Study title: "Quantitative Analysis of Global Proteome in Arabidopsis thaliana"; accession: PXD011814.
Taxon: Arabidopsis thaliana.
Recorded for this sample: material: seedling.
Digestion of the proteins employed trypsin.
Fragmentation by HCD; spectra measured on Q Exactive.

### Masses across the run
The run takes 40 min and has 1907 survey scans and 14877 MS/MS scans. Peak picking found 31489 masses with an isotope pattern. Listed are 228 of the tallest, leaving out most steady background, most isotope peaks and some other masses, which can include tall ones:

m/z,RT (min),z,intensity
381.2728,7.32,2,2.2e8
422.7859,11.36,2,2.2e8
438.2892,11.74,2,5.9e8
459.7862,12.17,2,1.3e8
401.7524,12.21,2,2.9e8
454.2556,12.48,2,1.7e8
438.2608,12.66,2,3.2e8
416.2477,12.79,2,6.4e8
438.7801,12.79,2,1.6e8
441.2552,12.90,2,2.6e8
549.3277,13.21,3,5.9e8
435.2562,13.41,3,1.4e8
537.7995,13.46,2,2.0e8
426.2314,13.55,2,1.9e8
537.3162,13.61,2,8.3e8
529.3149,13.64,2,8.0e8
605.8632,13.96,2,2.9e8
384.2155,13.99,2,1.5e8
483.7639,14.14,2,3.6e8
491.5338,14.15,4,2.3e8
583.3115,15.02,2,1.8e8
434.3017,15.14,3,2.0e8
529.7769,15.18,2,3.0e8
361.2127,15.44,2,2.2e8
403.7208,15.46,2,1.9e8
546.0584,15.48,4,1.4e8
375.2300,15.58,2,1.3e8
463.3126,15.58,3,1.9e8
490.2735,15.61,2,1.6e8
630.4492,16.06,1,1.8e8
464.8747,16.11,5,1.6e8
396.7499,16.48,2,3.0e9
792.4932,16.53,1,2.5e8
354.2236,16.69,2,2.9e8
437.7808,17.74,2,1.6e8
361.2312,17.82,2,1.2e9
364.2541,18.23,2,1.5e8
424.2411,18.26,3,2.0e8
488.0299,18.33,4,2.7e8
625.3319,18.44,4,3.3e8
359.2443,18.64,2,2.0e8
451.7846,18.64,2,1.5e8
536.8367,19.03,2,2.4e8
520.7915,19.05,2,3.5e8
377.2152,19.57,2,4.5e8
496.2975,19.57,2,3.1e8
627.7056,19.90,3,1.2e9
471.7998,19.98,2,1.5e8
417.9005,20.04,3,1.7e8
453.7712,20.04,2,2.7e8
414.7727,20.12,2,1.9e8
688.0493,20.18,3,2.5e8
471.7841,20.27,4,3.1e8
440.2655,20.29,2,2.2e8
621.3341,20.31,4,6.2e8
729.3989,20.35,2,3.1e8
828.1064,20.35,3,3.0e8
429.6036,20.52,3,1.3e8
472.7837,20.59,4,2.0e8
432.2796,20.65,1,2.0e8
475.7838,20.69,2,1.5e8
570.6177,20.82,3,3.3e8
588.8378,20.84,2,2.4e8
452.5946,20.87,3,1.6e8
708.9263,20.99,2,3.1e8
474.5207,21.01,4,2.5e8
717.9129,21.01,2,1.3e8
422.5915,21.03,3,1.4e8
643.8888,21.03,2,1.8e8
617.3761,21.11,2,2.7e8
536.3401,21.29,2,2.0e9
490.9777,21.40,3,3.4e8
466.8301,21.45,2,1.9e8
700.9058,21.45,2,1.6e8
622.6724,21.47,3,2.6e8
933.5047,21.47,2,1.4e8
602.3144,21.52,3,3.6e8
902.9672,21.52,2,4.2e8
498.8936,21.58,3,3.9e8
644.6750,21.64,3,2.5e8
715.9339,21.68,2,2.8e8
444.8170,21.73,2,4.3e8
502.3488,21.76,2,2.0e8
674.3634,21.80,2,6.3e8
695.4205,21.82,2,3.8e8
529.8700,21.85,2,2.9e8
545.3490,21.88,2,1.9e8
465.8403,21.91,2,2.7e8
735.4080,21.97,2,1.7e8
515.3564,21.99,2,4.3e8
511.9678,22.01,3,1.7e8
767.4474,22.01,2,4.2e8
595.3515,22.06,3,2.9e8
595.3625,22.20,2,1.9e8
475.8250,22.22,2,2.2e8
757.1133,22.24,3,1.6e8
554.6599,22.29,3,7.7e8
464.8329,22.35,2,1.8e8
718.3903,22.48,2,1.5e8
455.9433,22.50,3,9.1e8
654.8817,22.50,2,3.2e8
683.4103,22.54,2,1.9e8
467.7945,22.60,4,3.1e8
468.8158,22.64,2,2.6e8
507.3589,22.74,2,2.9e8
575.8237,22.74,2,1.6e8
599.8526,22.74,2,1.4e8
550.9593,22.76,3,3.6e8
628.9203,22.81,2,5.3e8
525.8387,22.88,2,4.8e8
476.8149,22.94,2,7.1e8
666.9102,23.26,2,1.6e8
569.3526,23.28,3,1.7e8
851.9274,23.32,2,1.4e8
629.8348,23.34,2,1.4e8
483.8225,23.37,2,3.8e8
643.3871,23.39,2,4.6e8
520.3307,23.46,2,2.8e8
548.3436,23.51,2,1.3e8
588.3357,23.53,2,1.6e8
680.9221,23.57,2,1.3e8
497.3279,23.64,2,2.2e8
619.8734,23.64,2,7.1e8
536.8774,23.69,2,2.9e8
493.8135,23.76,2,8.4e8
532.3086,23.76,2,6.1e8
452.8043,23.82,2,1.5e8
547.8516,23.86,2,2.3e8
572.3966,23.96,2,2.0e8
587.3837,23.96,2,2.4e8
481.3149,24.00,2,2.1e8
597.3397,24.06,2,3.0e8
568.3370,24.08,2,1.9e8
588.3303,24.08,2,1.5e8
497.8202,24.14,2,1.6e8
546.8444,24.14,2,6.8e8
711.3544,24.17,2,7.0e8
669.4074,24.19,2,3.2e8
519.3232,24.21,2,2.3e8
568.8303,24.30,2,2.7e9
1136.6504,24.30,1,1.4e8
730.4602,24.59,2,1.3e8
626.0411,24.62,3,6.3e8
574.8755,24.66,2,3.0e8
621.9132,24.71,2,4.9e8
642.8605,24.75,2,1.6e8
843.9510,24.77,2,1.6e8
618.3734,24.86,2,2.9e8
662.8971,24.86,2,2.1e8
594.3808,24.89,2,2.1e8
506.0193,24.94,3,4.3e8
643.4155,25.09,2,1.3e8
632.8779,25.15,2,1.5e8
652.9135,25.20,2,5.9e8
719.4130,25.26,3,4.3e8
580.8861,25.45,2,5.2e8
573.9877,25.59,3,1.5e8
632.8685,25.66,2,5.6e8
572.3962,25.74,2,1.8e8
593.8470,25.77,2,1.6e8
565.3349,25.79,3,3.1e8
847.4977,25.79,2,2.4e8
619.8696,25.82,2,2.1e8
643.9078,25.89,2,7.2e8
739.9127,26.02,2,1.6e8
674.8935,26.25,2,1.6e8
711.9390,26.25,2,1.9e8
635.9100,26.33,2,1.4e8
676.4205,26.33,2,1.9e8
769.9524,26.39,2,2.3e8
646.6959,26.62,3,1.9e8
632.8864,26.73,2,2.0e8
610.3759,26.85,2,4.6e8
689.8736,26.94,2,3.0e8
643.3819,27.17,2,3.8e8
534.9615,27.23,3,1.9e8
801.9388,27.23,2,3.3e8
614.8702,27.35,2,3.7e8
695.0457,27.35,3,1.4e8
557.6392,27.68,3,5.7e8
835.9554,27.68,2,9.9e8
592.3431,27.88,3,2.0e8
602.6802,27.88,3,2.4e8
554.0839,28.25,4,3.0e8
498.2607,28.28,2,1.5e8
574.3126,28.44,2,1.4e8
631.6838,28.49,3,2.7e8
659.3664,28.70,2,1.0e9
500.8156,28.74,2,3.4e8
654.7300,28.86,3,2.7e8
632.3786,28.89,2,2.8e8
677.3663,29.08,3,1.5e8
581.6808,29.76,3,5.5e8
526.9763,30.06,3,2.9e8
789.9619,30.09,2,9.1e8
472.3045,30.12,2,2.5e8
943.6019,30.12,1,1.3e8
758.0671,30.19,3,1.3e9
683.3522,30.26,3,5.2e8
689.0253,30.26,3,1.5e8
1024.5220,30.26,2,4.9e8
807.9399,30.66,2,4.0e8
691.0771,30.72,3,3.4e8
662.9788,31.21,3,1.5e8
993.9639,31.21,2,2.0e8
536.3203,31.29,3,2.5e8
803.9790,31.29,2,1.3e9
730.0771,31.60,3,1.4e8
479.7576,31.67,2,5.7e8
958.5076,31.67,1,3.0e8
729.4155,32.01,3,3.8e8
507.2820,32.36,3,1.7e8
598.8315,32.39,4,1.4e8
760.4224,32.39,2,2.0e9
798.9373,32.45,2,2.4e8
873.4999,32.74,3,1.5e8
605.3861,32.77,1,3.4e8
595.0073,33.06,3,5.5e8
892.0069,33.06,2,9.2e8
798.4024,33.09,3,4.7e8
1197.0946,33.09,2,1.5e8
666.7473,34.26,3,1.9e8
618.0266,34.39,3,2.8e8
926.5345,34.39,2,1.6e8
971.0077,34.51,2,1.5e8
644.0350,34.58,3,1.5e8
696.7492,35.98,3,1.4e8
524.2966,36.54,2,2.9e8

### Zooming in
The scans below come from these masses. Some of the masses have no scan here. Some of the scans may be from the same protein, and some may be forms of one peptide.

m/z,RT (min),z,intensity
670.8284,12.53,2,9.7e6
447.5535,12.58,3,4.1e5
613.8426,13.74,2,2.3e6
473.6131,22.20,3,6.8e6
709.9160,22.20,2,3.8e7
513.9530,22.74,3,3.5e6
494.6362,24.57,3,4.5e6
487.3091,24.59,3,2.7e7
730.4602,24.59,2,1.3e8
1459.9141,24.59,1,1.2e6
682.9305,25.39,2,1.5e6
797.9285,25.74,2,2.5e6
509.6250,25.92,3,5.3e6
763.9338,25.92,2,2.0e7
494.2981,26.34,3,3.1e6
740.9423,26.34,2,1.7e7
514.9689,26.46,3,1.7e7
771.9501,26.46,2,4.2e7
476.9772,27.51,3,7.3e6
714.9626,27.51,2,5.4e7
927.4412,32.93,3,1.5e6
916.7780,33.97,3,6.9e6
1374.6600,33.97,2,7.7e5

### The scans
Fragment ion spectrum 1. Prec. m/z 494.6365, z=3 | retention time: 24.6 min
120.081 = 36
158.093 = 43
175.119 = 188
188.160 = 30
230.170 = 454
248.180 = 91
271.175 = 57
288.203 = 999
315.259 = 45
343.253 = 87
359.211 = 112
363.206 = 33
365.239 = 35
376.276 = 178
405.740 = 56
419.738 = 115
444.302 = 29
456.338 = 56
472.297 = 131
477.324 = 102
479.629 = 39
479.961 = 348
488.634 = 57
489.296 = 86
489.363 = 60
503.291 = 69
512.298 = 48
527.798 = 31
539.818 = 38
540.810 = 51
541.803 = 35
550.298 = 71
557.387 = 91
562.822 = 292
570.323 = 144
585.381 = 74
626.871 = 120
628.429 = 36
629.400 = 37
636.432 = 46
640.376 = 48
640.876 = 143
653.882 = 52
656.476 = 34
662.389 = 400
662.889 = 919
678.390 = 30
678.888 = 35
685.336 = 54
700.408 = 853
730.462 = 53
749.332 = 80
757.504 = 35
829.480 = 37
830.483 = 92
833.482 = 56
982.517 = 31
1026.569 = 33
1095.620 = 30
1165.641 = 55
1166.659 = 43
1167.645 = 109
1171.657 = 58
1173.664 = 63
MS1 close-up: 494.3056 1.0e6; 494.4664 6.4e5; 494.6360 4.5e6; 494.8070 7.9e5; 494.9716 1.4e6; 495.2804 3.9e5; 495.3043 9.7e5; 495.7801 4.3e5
Assignment: (tmt)-LITVTPETK(tmt) + a sodium ion in place of a proton (+21.982 Da) (site open), 40%; else something else, 60%
Annotation:
230.170,whole tag
376.276,y1
570.323,y8 2+
477.324,y2
557.387,b3
343.253,b1
488.634,p-H2O 3+
456.338,b2
315.259,a1
757.504,b5
1026.569,y7
363.206,y4 2+

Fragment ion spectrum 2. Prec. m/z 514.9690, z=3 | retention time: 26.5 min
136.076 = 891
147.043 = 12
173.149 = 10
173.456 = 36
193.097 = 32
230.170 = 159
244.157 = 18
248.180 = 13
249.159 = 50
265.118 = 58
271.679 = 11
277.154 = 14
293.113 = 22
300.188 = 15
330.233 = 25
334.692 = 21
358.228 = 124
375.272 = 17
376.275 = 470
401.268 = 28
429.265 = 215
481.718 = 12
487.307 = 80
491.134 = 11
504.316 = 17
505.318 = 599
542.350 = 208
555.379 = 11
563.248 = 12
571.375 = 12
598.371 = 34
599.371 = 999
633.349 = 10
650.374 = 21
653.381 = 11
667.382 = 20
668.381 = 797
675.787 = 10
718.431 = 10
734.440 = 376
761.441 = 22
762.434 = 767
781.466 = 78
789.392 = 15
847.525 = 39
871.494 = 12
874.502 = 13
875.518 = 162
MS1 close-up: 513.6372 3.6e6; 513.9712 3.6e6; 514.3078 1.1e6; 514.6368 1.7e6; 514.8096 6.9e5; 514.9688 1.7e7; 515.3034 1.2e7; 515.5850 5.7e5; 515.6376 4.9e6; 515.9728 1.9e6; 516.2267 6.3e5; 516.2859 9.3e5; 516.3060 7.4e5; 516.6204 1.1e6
Assignment: (tmt)-QALGYIYEK(tmt), 99%
Annotation:
599.371,b4
136.076,immonium Y
668.381,y3
762.434,b5
505.318,y2
376.275,y1
734.440,a5
429.265,b2
542.350,b3
875.518,b6
230.170,whole tag
358.228,b1
487.307,y2-H2O
781.466,y4
265.118,int. YE-CO
249.159,int. YI-CO
847.525,a6
401.268,a2
330.233,a1
293.113,int. YE
334.692,y3 2+
650.374,y3-H2O
244.157,y2-H2O 2+
277.154,int. YI
571.375,a4

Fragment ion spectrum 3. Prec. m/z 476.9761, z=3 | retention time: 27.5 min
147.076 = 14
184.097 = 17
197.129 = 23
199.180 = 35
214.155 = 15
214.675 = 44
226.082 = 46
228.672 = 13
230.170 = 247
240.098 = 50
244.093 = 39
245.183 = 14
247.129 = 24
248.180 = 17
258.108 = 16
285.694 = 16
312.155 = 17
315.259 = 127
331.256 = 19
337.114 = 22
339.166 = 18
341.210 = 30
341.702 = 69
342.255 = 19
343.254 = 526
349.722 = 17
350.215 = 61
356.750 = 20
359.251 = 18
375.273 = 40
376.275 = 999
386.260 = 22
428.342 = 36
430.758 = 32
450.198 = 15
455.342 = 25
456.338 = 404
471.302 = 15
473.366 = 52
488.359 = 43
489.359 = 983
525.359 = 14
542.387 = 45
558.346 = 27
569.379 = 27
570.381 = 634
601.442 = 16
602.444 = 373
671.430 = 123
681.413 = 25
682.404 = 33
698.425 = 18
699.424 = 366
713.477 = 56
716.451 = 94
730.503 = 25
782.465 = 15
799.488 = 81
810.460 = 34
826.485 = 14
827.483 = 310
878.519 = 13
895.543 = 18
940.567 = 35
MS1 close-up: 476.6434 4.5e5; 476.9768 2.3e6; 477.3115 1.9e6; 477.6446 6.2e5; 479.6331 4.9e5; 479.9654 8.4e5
Assignment: (tmt)-IINEQLIK(tmt), 99%
Annotation:
376.275,y1
489.359,y2
570.381,b3
343.254,b1
456.338,b2
602.444,y3
699.424,b4
827.483,b5
230.170,whole tag
315.259,a1
671.430,a4
799.488,a5
713.477,y4-NH3
240.098,int. EQ-H2O
226.082,int. NE-H2O
542.387,a3
244.093,int. NE
428.342,a2
940.567,b6
810.460,b5-NH3
682.404,b4-NH3
681.413,b4-H2O
730.503,y4
359.251,y1-NH3
258.108,int. EQ
471.302,p-NH3 3+
245.183,y2 2+

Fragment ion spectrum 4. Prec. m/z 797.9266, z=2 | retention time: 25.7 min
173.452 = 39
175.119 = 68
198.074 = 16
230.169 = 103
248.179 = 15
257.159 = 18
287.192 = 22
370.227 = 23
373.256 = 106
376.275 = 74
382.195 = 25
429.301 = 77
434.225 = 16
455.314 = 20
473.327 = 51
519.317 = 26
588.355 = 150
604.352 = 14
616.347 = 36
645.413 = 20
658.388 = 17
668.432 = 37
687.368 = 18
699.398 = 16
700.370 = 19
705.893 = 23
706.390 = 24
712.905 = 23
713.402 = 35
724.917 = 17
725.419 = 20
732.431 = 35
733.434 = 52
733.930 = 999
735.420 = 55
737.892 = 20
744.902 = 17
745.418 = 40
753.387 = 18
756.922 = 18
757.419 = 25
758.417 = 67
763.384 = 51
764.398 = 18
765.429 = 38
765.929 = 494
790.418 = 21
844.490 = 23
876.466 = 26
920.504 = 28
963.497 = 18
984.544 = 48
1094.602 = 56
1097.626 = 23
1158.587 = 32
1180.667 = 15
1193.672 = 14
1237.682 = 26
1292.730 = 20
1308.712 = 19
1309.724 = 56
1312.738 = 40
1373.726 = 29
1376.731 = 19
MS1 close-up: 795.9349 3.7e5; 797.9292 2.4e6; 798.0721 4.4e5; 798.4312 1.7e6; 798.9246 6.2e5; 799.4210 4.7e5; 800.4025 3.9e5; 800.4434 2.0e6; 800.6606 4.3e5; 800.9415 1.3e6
Assignment: (tmt)-GM(ox)IGM(ox)VSIGDVVR, 90%
Annotation:
765.929,p-CH4SO 2+
373.256,y3
230.169,whole tag
175.119,y1
984.544,y10-CH4SO
745.418,y7
519.317,a3
1097.626,y11-CH4SO
844.490,y8
370.227,b2-CH4SO
287.192,b1
687.368,b5-CH4SO
257.159,y2-NH3
658.388,y6
434.225,b2

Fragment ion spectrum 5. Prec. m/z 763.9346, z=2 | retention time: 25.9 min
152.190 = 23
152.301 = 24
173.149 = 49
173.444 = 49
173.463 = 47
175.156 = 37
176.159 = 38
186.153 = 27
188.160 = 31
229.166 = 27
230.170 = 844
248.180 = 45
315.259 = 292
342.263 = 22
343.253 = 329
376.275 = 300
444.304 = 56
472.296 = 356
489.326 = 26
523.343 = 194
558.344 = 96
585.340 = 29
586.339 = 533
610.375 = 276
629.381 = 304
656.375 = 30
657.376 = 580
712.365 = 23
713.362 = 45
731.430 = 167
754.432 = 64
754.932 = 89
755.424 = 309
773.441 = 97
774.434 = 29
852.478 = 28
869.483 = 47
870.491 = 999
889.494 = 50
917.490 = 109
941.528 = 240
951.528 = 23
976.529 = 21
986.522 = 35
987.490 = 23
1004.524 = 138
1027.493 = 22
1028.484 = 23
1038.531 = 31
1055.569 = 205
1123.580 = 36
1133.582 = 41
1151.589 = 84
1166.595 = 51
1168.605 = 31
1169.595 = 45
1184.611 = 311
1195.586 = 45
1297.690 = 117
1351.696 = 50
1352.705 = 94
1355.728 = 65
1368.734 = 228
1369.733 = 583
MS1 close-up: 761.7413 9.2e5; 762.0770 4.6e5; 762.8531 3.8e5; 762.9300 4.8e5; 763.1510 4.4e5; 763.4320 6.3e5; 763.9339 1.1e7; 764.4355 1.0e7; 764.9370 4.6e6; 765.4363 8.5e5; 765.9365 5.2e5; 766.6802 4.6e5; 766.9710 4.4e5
Assignment: (tmt)-IENAPYSFK(tmt), 99%
Annotation:
870.491,y5
230.170,whole tag
657.376,b4
586.339,b3
472.296,b2
343.253,b1
1184.611,y8
755.424,p-NH3 2+
629.381,a4
376.275,y1
315.259,a1
610.375,y3
941.528,y6
1055.569,y7
523.343,y2
1004.524,b7
917.490,b6
773.441,y4
558.344,a3
754.932,p-H2O 2+
1151.589,b8
754.432,b5
444.304,a2
1166.595,y8-H2O
889.494,a6
1133.582,b8-H2O
986.522,b7-H2O
852.478,y5-H2O
987.490,b7-NH3
976.529,a7

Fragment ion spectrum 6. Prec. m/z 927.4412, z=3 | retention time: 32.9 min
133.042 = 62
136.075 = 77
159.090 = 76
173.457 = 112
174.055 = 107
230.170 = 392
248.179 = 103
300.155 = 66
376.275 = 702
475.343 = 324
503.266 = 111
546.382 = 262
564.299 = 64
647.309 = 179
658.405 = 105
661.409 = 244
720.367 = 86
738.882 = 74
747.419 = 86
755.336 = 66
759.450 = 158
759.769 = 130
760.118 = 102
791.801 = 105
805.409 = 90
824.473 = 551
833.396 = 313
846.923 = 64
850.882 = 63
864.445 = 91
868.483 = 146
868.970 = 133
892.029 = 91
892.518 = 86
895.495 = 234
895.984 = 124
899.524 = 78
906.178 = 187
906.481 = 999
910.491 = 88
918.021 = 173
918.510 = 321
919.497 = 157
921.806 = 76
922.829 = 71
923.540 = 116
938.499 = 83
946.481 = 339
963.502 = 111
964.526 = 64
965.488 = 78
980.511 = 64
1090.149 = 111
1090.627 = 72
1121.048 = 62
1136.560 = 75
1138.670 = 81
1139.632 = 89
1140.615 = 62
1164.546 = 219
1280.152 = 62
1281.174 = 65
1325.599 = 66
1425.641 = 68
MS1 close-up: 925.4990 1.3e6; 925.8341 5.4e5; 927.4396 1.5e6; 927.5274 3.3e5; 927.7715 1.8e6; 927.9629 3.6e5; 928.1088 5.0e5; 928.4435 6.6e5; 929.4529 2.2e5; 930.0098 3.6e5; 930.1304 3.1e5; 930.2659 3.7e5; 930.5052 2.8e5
Assignment: (tmt)-SADGSWLW(diox)C(cam)TTDDTVYDAVK(tmt), 90%
Annotation:
376.275,y1
824.473,y5
230.170,whole tag
946.481,b7
475.343,y2
833.396,b6
546.382,y3
661.409,y4
1164.546,b8
647.309,b5
923.540,y6
503.266,b3
720.367,y11-NH3 2+
136.075,immonium Y
159.090,immonium W
1136.560,a8
1425.641,b10
133.042,immonium C(cam)

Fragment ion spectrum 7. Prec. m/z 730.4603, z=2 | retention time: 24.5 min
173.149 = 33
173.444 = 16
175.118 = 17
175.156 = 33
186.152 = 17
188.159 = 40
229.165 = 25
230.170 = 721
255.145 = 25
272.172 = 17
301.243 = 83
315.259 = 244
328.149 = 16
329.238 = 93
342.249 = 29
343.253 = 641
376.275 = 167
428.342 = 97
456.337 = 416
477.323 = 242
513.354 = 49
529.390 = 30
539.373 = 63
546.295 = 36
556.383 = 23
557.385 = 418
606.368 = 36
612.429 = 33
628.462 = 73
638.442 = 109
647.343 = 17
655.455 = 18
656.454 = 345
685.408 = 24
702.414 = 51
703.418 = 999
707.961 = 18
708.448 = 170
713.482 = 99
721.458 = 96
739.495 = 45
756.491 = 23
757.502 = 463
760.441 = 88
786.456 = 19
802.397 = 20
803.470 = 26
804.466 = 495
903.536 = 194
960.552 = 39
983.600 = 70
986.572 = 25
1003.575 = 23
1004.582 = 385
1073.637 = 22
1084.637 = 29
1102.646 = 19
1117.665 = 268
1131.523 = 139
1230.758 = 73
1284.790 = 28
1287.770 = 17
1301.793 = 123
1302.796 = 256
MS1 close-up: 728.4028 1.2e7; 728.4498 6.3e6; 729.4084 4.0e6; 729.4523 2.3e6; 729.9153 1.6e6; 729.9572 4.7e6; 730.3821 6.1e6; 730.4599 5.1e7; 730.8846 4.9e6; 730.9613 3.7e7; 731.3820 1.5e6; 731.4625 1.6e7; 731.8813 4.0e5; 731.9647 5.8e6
Assignment: (tmt)-LITVTPETK(tmt), 99%
Annotation:
703.418,y4
230.170,whole tag
343.253,b1
804.466,y5
757.502,b5
557.385,b3
456.337,b2
1004.582,y7
656.454,b4
1117.665,y8
315.259,a1
477.323,y2
903.536,y6
376.275,y1
638.442,b4-H2O
428.342,a2
721.458,p-H2O 2+
628.462,a4
983.600,b7
539.373,b3-H2O
739.495,b5-H2O
606.368,y3
529.390,a3
1084.637,b8
986.572,y7-H2O
685.408,y4-H2O
786.456,y5-H2O
328.149,int. TPE

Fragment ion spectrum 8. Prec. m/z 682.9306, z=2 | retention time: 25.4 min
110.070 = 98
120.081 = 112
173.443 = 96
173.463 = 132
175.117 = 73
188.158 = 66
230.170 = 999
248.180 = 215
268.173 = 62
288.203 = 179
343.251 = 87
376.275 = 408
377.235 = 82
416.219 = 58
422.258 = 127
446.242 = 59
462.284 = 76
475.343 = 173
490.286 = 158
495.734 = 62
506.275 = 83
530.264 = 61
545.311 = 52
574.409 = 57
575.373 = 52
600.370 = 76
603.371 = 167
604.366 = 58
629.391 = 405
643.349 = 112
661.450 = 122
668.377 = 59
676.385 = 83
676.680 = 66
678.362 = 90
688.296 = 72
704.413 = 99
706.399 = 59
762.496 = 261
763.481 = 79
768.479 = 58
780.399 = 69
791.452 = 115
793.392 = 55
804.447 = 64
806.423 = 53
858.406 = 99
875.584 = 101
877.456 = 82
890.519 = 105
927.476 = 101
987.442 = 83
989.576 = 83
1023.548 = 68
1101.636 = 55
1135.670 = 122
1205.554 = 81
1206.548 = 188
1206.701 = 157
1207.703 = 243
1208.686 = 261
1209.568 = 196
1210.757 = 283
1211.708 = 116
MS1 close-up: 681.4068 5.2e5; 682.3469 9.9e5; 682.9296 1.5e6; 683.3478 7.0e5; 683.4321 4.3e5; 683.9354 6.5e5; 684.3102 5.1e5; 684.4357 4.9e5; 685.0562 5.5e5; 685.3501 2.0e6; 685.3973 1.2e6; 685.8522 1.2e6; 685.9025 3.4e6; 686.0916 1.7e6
Assignment: (tmt)-PYITSVVK(tmt), 99%
Annotation:
230.170,whole tag
376.275,y1
762.496,y5
475.343,y2
603.371,b3
490.286,b2
661.450,y4
791.452,b5
890.519,b6
875.584,y6
704.413,b4
989.576,b7
462.284,a2
574.409,y3
575.373,a3

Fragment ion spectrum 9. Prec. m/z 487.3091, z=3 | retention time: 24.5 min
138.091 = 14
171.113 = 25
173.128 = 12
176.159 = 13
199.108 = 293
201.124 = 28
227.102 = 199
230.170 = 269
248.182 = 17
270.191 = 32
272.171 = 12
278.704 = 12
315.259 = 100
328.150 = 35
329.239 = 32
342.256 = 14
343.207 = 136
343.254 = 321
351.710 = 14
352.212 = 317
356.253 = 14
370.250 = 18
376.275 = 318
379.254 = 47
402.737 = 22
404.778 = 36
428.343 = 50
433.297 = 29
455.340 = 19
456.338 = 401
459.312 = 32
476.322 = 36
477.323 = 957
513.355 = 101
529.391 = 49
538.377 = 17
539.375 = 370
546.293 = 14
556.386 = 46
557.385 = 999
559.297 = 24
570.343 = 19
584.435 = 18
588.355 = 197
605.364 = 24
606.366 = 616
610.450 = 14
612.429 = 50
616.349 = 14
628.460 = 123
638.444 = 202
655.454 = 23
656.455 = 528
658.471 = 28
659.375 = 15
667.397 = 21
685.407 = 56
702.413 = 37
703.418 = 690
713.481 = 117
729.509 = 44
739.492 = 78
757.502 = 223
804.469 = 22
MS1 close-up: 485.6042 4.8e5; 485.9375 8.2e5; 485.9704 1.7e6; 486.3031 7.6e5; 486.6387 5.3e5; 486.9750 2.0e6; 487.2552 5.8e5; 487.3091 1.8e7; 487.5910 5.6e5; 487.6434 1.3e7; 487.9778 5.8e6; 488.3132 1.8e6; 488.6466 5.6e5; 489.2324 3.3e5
Same neutral mass as scan 7, in a different charge state and at about the same time. The peaks in common include that scan's b3, b4, b5, y1, y2, y3, y4 and y5.
Assignment: (tmt)-LITVTPETK(tmt), 99%
Annotation:
557.385,b3
477.323,y2
703.418,y4
606.366,y3
656.455,b4
456.338,b2
539.375,b3-H2O
343.254,b1
376.275,y1
352.212,y4 2+
199.108,int. TP
230.170,whole tag
757.502,b5
638.444,b4-H2O
227.102,int. PE
588.355,y3-H2O
343.207,y4-H2O 2+
628.460,a4
315.259,a1
739.492,b5-H2O
685.407,y4-H2O
428.343,a2
529.391,a3
729.509,a5
328.150,int. TPE
459.312,y2-H2O
201.124,int. TV
171.113,int. TP-CO
402.737,y5 2+
804.469,y5
173.128,int. TV-CO

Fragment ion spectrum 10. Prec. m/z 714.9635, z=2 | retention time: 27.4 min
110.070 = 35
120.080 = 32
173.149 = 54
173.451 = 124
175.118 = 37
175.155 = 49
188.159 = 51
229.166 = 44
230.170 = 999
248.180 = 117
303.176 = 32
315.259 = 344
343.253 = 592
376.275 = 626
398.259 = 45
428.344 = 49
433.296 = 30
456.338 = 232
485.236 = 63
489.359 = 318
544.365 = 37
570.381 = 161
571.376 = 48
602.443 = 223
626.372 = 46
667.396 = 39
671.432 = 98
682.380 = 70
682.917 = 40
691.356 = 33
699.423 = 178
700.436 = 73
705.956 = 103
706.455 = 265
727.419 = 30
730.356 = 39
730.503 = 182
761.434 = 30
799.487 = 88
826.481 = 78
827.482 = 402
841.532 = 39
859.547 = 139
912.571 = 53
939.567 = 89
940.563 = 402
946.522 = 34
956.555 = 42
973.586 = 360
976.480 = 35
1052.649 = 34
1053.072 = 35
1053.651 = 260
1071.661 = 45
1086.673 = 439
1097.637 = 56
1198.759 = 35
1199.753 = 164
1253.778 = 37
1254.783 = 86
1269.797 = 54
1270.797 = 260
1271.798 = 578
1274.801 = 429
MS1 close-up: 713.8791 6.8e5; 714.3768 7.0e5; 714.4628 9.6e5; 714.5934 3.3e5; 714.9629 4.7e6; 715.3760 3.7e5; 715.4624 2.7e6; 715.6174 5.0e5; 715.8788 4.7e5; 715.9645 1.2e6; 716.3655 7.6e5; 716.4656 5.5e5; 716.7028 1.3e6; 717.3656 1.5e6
Same neutral mass as scan 3, in a different charge state and at about the same time. The peaks in common include that scan's b3, b4, b5, b6, y1, y2, y3 and y4.
Assignment: (tmt)-IINEQLIK(tmt), 99%
Annotation:
230.170,whole tag
376.275,y1
343.253,b1
1086.673,y7
940.563,b6
827.482,b5
973.586,y6
315.259,a1
489.359,y2
706.455,p-NH3 2+
1053.651,b7
456.338,b2
602.443,y3
730.503,y4
699.423,b4
570.381,b3
859.547,y5
705.956,p-H2O 2+
671.432,a4
799.487,a5
485.236,int. INEQ
912.571,a6
428.344,a2
956.555,y6-NH3
841.532,y5-H2O

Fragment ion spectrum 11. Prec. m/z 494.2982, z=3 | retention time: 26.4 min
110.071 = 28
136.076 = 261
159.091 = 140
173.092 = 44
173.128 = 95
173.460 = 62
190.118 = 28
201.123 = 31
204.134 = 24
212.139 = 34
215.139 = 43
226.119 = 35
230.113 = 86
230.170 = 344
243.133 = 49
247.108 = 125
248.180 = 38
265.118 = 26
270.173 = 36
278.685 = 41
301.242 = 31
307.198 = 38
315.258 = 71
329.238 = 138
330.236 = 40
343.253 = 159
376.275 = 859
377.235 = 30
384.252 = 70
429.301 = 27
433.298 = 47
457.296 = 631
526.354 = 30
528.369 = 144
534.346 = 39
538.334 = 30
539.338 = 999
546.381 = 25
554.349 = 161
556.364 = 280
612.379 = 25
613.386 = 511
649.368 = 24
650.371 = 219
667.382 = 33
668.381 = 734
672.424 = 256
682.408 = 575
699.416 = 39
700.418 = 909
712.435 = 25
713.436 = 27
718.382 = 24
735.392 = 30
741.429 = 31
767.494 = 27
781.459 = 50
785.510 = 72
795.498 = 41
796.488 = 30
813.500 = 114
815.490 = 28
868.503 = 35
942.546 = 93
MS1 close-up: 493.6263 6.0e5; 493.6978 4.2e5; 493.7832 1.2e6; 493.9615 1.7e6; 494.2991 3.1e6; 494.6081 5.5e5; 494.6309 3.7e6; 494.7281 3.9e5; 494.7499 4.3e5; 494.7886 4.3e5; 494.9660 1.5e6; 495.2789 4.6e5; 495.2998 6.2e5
Assignment: (tmt)-INVGSIEYK(tmt), 99%
Annotation:
539.338,y2
700.418,b5
376.275,y1
668.381,y3
457.296,b2
682.408,b5-H2O
613.386,b4
230.170,whole tag
556.364,b3
136.076,immonium Y
672.424,a5
650.371,y3-H2O
343.253,b1
528.369,a3
813.500,b6
173.128,int. SI-CO
942.546,b7
785.510,a6
315.258,a1
781.459,y4
243.133,int. IE
215.139,int. IE-CO
795.498,b6-H2O
270.173,y2 2+
868.503,y5
201.123,int. SI
429.301,a2

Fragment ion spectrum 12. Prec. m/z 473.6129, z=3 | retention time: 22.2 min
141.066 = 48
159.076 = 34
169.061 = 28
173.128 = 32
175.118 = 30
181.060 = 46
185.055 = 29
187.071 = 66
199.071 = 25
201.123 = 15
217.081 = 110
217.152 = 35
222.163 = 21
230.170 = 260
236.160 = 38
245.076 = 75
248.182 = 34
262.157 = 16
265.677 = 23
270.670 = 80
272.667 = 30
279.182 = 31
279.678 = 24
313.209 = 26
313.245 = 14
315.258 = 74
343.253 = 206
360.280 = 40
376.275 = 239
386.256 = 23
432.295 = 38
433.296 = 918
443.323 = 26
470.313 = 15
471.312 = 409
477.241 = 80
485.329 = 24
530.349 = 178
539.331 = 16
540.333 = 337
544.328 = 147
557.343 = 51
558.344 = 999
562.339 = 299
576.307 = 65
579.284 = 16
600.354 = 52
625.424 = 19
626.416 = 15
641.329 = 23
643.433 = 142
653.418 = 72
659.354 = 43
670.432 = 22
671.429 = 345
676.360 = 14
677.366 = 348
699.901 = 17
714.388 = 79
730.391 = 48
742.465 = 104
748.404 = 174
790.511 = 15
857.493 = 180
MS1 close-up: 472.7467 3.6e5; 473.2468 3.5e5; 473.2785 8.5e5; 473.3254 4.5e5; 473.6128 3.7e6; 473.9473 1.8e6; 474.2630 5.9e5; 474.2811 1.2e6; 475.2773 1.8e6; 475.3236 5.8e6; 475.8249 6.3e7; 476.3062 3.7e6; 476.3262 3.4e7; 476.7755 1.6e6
Assignment: (tmt)-IQSLADEGK(tmt), 99%
Annotation:
558.344,b3
433.296,y2
471.312,b2
677.366,y4
671.429,b4
540.333,b3-H2O
562.339,y3
230.170,whole tag
376.275,y1
343.253,b1
857.493,b6
530.349,a3
748.404,y5
544.328,y3-H2O
643.433,a4
217.081,int. DE-CO
742.465,b5
245.076,int. DE
315.258,a1
653.418,b4-H2O
187.071,int. AD
730.391,y5-H2O
659.354,y4-H2O
217.152,y2 2+
159.076,int. AD-CO
173.128,int. SL-CO
272.667,y3-H2O 2+
201.123,int. SL

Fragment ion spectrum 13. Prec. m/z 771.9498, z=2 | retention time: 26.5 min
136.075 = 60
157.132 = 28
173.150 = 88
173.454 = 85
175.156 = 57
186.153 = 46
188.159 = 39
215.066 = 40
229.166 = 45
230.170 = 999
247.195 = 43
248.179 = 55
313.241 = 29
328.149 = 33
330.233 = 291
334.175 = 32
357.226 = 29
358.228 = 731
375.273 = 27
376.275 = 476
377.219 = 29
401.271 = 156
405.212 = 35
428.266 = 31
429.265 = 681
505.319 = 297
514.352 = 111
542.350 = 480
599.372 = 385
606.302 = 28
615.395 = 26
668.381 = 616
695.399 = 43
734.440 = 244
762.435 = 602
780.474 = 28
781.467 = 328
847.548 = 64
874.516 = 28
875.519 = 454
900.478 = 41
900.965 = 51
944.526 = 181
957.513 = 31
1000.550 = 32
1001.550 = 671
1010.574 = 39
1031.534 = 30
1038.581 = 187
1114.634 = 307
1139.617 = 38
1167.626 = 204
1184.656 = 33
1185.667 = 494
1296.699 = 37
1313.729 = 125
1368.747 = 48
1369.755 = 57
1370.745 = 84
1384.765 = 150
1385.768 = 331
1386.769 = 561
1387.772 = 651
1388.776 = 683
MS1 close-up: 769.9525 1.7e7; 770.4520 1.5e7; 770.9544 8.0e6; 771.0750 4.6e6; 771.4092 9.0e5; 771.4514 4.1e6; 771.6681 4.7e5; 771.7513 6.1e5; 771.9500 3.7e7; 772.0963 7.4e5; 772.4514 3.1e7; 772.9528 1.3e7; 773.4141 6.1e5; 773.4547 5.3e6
Same neutral mass as scan 2, in a different charge state and at about the same time. Shared peaks include scan 2's b3, b4, b5, b6, y1, y2, y3 and y4.
Assignment: (tmt)-QALGYIYEK(tmt), 99%
Annotation:
230.170,whole tag
358.228,b1
429.265,b2
1001.550,y6
668.381,y3
762.435,b5
1185.667,y8
542.350,b3
376.275,y1
875.519,b6
599.372,b4
781.467,y4
1114.634,y7
505.319,y2
330.233,a1
734.440,a5
1167.626,b8
1038.581,b7
944.526,y5
401.271,a2
514.352,a3
136.075,immonium Y
405.212,int. ALGY
334.175,int. LGY

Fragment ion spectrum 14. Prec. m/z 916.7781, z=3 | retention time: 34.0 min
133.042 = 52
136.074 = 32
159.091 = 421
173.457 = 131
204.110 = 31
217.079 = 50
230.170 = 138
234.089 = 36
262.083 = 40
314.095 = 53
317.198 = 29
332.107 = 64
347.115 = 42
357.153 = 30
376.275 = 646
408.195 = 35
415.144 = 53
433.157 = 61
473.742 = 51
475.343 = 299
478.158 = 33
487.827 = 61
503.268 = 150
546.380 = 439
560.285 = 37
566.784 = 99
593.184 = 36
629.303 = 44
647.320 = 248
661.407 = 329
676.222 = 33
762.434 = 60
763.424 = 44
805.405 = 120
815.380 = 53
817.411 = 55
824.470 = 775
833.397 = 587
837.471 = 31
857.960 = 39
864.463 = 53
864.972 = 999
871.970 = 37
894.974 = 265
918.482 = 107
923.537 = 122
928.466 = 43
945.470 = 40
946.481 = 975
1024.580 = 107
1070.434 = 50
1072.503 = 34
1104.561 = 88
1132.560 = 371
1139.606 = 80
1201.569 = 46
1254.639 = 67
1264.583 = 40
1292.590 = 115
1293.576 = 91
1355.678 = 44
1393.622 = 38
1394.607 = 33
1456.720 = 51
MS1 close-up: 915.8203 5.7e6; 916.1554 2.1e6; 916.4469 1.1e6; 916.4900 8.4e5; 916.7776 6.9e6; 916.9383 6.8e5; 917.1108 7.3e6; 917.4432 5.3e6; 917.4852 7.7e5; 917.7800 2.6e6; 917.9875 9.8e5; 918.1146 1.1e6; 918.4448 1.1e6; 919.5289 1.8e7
Relative to scan 6, this peptide measures about 31.99 Da lighter. Recurring here: that scan's b6, b7, y1, y2, y3, y4, y5 and y6. Shifted by that mass: that scan's b8 to 1132.560.
Assignment: (tmt)-SADGSWLWC(cam)TTDDTVYDAVK(tmt), 99%
Annotation:
946.481,b7
824.470,y5
376.275,y1
833.397,b6
546.380,y3
159.091,immonium W
1132.560,b8
661.407,y4
475.343,y2
647.320,b5
503.268,b3
230.170,whole tag
923.537,y6
805.405,a6
1292.590,b9
918.482,a7
1024.580,y7
1104.561,a8
1139.606,y8
1254.639,y9
332.107,int. TDD
433.157,int. TTDD
815.380,b6-H2O
314.095,int. TDD-H2O
133.042,immonium C(cam)
1456.720,y11
217.079,int. TD
1355.678,y10
629.303,b5-H2O
928.466,b7-H2O
347.115,int. WC(cam)
262.083,int. C(cam)T
560.285,b4
234.089,int. C(cam)T-CO
478.158,int. C(cam)TTD
136.074,immonium Y
317.198,b1

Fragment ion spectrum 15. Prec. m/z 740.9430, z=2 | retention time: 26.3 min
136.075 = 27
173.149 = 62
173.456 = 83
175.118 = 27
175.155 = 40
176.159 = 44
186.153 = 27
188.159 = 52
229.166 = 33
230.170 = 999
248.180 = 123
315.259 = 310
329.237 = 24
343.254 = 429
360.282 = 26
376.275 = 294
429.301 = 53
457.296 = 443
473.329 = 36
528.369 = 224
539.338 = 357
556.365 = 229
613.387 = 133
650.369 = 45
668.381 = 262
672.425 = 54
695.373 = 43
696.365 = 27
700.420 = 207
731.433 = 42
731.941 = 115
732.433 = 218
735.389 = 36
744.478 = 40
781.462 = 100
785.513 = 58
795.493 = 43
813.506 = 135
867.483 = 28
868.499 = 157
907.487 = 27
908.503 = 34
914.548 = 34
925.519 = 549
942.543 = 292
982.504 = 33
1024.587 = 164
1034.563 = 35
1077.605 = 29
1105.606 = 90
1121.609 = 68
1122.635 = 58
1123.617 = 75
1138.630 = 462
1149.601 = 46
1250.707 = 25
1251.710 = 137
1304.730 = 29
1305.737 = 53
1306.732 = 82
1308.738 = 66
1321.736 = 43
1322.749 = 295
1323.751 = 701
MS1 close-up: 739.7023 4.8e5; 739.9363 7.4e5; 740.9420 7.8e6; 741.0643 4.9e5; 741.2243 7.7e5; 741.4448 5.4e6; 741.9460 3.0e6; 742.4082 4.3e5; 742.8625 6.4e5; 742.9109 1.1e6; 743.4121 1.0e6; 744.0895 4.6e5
Same neutral mass as scan 11, in a different charge state and at about the same time. Recurring here: scan 11's b5, b6, b7, y1, y2, y3, y4 and y5.
Assignment: (tmt)-INVGSIEYK(tmt), 99%
Annotation:
230.170,whole tag
925.519,y6
1138.630,y8
457.296,b2
343.254,b1
539.338,y2
315.259,a1
376.275,y1
942.543,b7
668.381,y3
556.365,b3
528.369,a3
732.433,p-NH3 2+
700.420,b5
1024.587,y7
868.499,y5
813.506,b6
613.387,b4
731.941,p-H2O 2+
781.462,y4
1105.606,b8
1121.609,y8-NH3
785.513,a6
672.425,a5
429.301,a2
650.369,y3-H2O
795.493,b6-H2O
914.548,a7
136.075,immonium Y

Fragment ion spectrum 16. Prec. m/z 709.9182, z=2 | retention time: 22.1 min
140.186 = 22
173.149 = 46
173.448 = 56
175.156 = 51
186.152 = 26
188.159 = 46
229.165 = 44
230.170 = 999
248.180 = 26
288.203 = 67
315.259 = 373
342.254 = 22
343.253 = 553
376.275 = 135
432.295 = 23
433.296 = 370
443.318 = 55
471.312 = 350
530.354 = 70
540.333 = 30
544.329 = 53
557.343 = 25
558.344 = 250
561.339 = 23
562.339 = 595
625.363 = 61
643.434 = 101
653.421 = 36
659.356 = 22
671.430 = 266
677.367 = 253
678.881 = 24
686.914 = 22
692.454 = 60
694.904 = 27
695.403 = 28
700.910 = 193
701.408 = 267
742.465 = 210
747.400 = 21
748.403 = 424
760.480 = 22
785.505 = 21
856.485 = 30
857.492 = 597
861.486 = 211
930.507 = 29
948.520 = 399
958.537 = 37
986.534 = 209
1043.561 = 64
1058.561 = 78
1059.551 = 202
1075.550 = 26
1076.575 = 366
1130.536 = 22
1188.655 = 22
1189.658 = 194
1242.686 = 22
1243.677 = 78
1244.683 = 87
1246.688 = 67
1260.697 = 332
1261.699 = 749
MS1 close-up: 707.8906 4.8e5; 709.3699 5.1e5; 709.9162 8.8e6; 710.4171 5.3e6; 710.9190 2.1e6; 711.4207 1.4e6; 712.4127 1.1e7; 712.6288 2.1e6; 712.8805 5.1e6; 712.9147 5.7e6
The same neutral mass as scan 12, in a different charge state and at about the same time. Shared peaks include that scan's b4, b5, b6, y1, y2, y3, y4 and y5.
Assignment: (tmt)-IQSLADEGK(tmt), 99%
Annotation:
230.170,whole tag
857.492,b6
562.339,y3
343.253,b1
748.403,y5
948.520,y7
315.259,a1
433.296,y2
1076.575,y8
471.312,b2
701.408,p-NH3 2+
671.430,b4
677.367,y4
558.344,b3
861.486,y6
742.465,b5
986.534,b7
1059.551,y8-NH3
700.910,p-H2O 2+
376.275,y1
643.434,a4
1058.561,y8-H2O
530.354,a3
1043.561,b8
443.318,a2
544.329,y3-H2O
958.537,a7
653.421,b4-H2O
540.333,b3-H2O
930.507,y7-H2O
659.356,y4-H2O

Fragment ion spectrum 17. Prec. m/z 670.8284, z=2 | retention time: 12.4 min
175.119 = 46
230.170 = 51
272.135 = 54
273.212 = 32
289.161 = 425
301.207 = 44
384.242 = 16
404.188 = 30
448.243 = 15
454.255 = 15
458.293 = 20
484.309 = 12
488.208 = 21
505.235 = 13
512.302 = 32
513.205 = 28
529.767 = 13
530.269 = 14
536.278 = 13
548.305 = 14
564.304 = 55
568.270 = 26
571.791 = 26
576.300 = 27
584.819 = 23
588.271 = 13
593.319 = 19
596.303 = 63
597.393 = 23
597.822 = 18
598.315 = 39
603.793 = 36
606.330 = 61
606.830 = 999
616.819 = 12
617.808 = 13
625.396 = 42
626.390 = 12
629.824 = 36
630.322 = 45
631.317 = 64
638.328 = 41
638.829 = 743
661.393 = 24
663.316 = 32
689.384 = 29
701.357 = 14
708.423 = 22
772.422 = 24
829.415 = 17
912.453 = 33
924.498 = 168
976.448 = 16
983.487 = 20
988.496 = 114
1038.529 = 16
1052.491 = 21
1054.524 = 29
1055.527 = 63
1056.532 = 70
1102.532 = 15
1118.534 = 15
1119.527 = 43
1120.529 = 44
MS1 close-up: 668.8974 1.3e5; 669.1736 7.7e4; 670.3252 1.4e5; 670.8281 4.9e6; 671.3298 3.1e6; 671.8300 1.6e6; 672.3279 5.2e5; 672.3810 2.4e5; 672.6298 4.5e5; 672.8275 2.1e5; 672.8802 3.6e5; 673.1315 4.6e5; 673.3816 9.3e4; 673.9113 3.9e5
Assignment: (tmt)-AM(ox)QLM(ox)TDNR, 99%
Annotation:
638.829,p-CH4SO 2+
289.161,y2
988.496,b7-CH4SO
272.135,y2-NH3
230.170,whole tag
175.119,y1
301.207,b1
273.212,a1
512.302,b3-CH4SO
404.188,y3
689.384,b4
576.300,b3
772.422,b5-CH4SO
661.393,a4
488.208,y4-NH3
1052.491,b7
829.415,y7-CH4SO
384.242,b2-CH4SO
976.448,y8-CH4SO
448.243,b2
1102.532,b8-CH4SO
548.305,a3
701.357,y6-CH4SO
588.271,y5-CH4SO
505.235,y4

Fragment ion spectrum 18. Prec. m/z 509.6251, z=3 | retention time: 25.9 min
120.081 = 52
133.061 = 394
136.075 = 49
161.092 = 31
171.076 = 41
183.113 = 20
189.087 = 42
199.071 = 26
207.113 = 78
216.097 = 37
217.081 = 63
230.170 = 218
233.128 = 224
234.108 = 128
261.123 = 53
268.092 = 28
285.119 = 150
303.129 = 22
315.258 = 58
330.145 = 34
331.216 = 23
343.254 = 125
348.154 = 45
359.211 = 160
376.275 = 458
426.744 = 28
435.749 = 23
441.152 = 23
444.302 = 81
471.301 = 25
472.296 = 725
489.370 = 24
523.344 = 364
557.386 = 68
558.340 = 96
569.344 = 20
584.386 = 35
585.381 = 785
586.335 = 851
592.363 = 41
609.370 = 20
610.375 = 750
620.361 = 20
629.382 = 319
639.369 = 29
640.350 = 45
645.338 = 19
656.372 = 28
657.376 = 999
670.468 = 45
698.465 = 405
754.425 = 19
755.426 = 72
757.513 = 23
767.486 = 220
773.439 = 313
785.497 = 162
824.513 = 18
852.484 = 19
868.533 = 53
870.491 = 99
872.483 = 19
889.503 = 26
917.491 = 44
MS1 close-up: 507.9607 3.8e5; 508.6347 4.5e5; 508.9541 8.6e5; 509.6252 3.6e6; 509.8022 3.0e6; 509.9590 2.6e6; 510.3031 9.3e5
The same neutral mass as scan 5, in a different charge state and at about the same time. Shared peaks include that scan's b4, b5, b6, y1, y2, y3, y4 and y5.
Assignment: (tmt)-IENAPYSFK(tmt), 99%
Annotation:
657.376,b4
586.335,b3
610.375,y3
472.296,b2
376.275,y1
523.344,y2
629.382,a4
773.439,y4
233.128,int. PY-CO
230.170,whole tag
343.254,b1
870.491,y5
558.340,a3
444.302,a2
755.426,y4-H2O
315.258,a1
261.123,int. PY
120.081,immonium F
136.075,immonium Y
348.154,int. PYS
640.350,b4-NH3
917.491,b6
592.363,y3-H2O
330.145,int. PYS-H2O
639.369,b4-H2O
426.744,y5-H2O 2+
889.503,a6
435.749,y5 2+
754.425,b5
852.484,y5-H2O

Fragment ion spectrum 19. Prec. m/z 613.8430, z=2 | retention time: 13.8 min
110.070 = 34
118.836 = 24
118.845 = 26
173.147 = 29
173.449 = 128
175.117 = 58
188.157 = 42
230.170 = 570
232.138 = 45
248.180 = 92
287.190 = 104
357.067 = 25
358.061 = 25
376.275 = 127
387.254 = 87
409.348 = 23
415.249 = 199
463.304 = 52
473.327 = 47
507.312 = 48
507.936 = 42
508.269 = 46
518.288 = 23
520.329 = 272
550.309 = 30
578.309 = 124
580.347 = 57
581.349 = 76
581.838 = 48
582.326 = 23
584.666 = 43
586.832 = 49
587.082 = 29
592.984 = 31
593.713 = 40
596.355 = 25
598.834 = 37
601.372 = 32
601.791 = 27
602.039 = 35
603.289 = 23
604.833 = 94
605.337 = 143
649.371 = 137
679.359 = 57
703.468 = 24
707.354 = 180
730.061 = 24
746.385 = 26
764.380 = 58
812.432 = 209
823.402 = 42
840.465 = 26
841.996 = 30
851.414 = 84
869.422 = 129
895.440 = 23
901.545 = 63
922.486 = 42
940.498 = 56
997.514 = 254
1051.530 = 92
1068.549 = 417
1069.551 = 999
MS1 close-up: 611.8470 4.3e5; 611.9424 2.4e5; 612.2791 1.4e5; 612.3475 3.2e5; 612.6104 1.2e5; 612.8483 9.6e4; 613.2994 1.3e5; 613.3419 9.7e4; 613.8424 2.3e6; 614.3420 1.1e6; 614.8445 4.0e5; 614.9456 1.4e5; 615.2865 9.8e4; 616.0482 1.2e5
Assignment: (tmt)-GQYEGSK(tmt), 99%
Annotation:
230.170,whole tag
520.329,y3
812.432,y5
415.249,b2
707.354,b4
605.337,p-NH3 2+
649.371,y4
376.275,y1
578.309,b3
287.190,b1
604.833,p-H2O 2+
387.254,a2
851.414,b6
764.380,b5
679.359,a4
940.498,y6
463.304,y2
922.486,y6-H2O
550.309,a3

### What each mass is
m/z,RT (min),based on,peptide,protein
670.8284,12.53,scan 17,(tmt)-AM(ox)QLM(ox)TDNR,chorismate mutase (A0A7G2FDR8)
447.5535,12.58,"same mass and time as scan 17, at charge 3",(tmt)-AM(ox)QLM(ox)TDNR,chorismate mutase (A0A7G2FDR8)
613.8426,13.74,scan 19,(tmt)-GQYEGSK(tmt),chorismate mutase (A0A7G2FDR8) (or a close relative)
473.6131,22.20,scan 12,(tmt)-IQSLADEGK(tmt),MTHFR2
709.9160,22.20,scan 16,(tmt)-IQSLADEGK(tmt),MTHFR2
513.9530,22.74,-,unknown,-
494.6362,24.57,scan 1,(tmt)-LITVTPETK(tmt) + a sodium ion in place of a proton (+21.982 Da) (site open) (only a guess),"chorismate mutase (A0A7G2FDR8), if the peptide is right"
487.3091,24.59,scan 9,(tmt)-LITVTPETK(tmt),chorismate mutase (A0A7G2FDR8)
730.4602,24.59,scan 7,(tmt)-LITVTPETK(tmt),chorismate mutase (A0A7G2FDR8)
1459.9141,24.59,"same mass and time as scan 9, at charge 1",(tmt)-LITVTPETK(tmt),chorismate mutase (A0A7G2FDR8)
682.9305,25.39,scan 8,(tmt)-PYITSVVK(tmt),hypothetical protein (A0A7G2E0W2)
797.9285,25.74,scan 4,(tmt)-GM(ox)IGM(ox)VSIGDVVR,chorismate mutase (A0A7G2FDR8)
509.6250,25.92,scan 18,(tmt)-IENAPYSFK(tmt),chorismate mutase (A0A7G2FDR8) (or a close relative)
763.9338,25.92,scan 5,(tmt)-IENAPYSFK(tmt),chorismate mutase (A0A7G2FDR8) (or a close relative)
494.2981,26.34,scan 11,(tmt)-INVGSIEYK(tmt),hypothetical protein (A0A7G2E0W2)
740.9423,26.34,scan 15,(tmt)-INVGSIEYK(tmt),hypothetical protein (A0A7G2E0W2)
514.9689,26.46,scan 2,(tmt)-QALGYIYEK(tmt),RPL17
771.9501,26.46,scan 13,(tmt)-QALGYIYEK(tmt),RPL17
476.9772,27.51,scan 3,(tmt)-IINEQLIK(tmt),MTHFR2
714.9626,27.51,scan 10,(tmt)-IINEQLIK(tmt),MTHFR2
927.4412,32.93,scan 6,(tmt)-SADGSWLW(diox)C(cam)TTDDTVYDAVK(tmt),chorismate mutase (A0A7G2FDR8)
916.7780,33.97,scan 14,(tmt)-SADGSWLWC(cam)TTDDTVYDAVK(tmt),chorismate mutase (A0A7G2FDR8)
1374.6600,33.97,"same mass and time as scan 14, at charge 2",(tmt)-SADGSWLWC(cam)TTDDTVYDAVK(tmt),chorismate mutase (A0A7G2FDR8)

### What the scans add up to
- Scans 3, 10, 12 and 16: 2 peptides of Methylenetetrahydrofolate reductase (NADH) 2 (MTHFR2, O80585). These scans cover residues 7-15 and 423-430 of its 594 residues.
- Scans 4, 5, 6, 7, 9, 14, 17, 18 and 19: 6 peptides of chorismate mutase (AT9943_LOCUS18837, A0A7G2FDR8). These scans cover residues 347-366, 422-430, 434-442, 453-465, 580-588 and 656-662 of its 1133 residues. 2 of the peptides could also come from a close relative. Scan 1 may belong here too.
- Scans 8, 11 and 15: 2 peptides of hypothetical protein (AT9943_LOCUS3214, A0A7G2E0W2). These scans cover residues 136-144 and 160-167 of its 516 residues.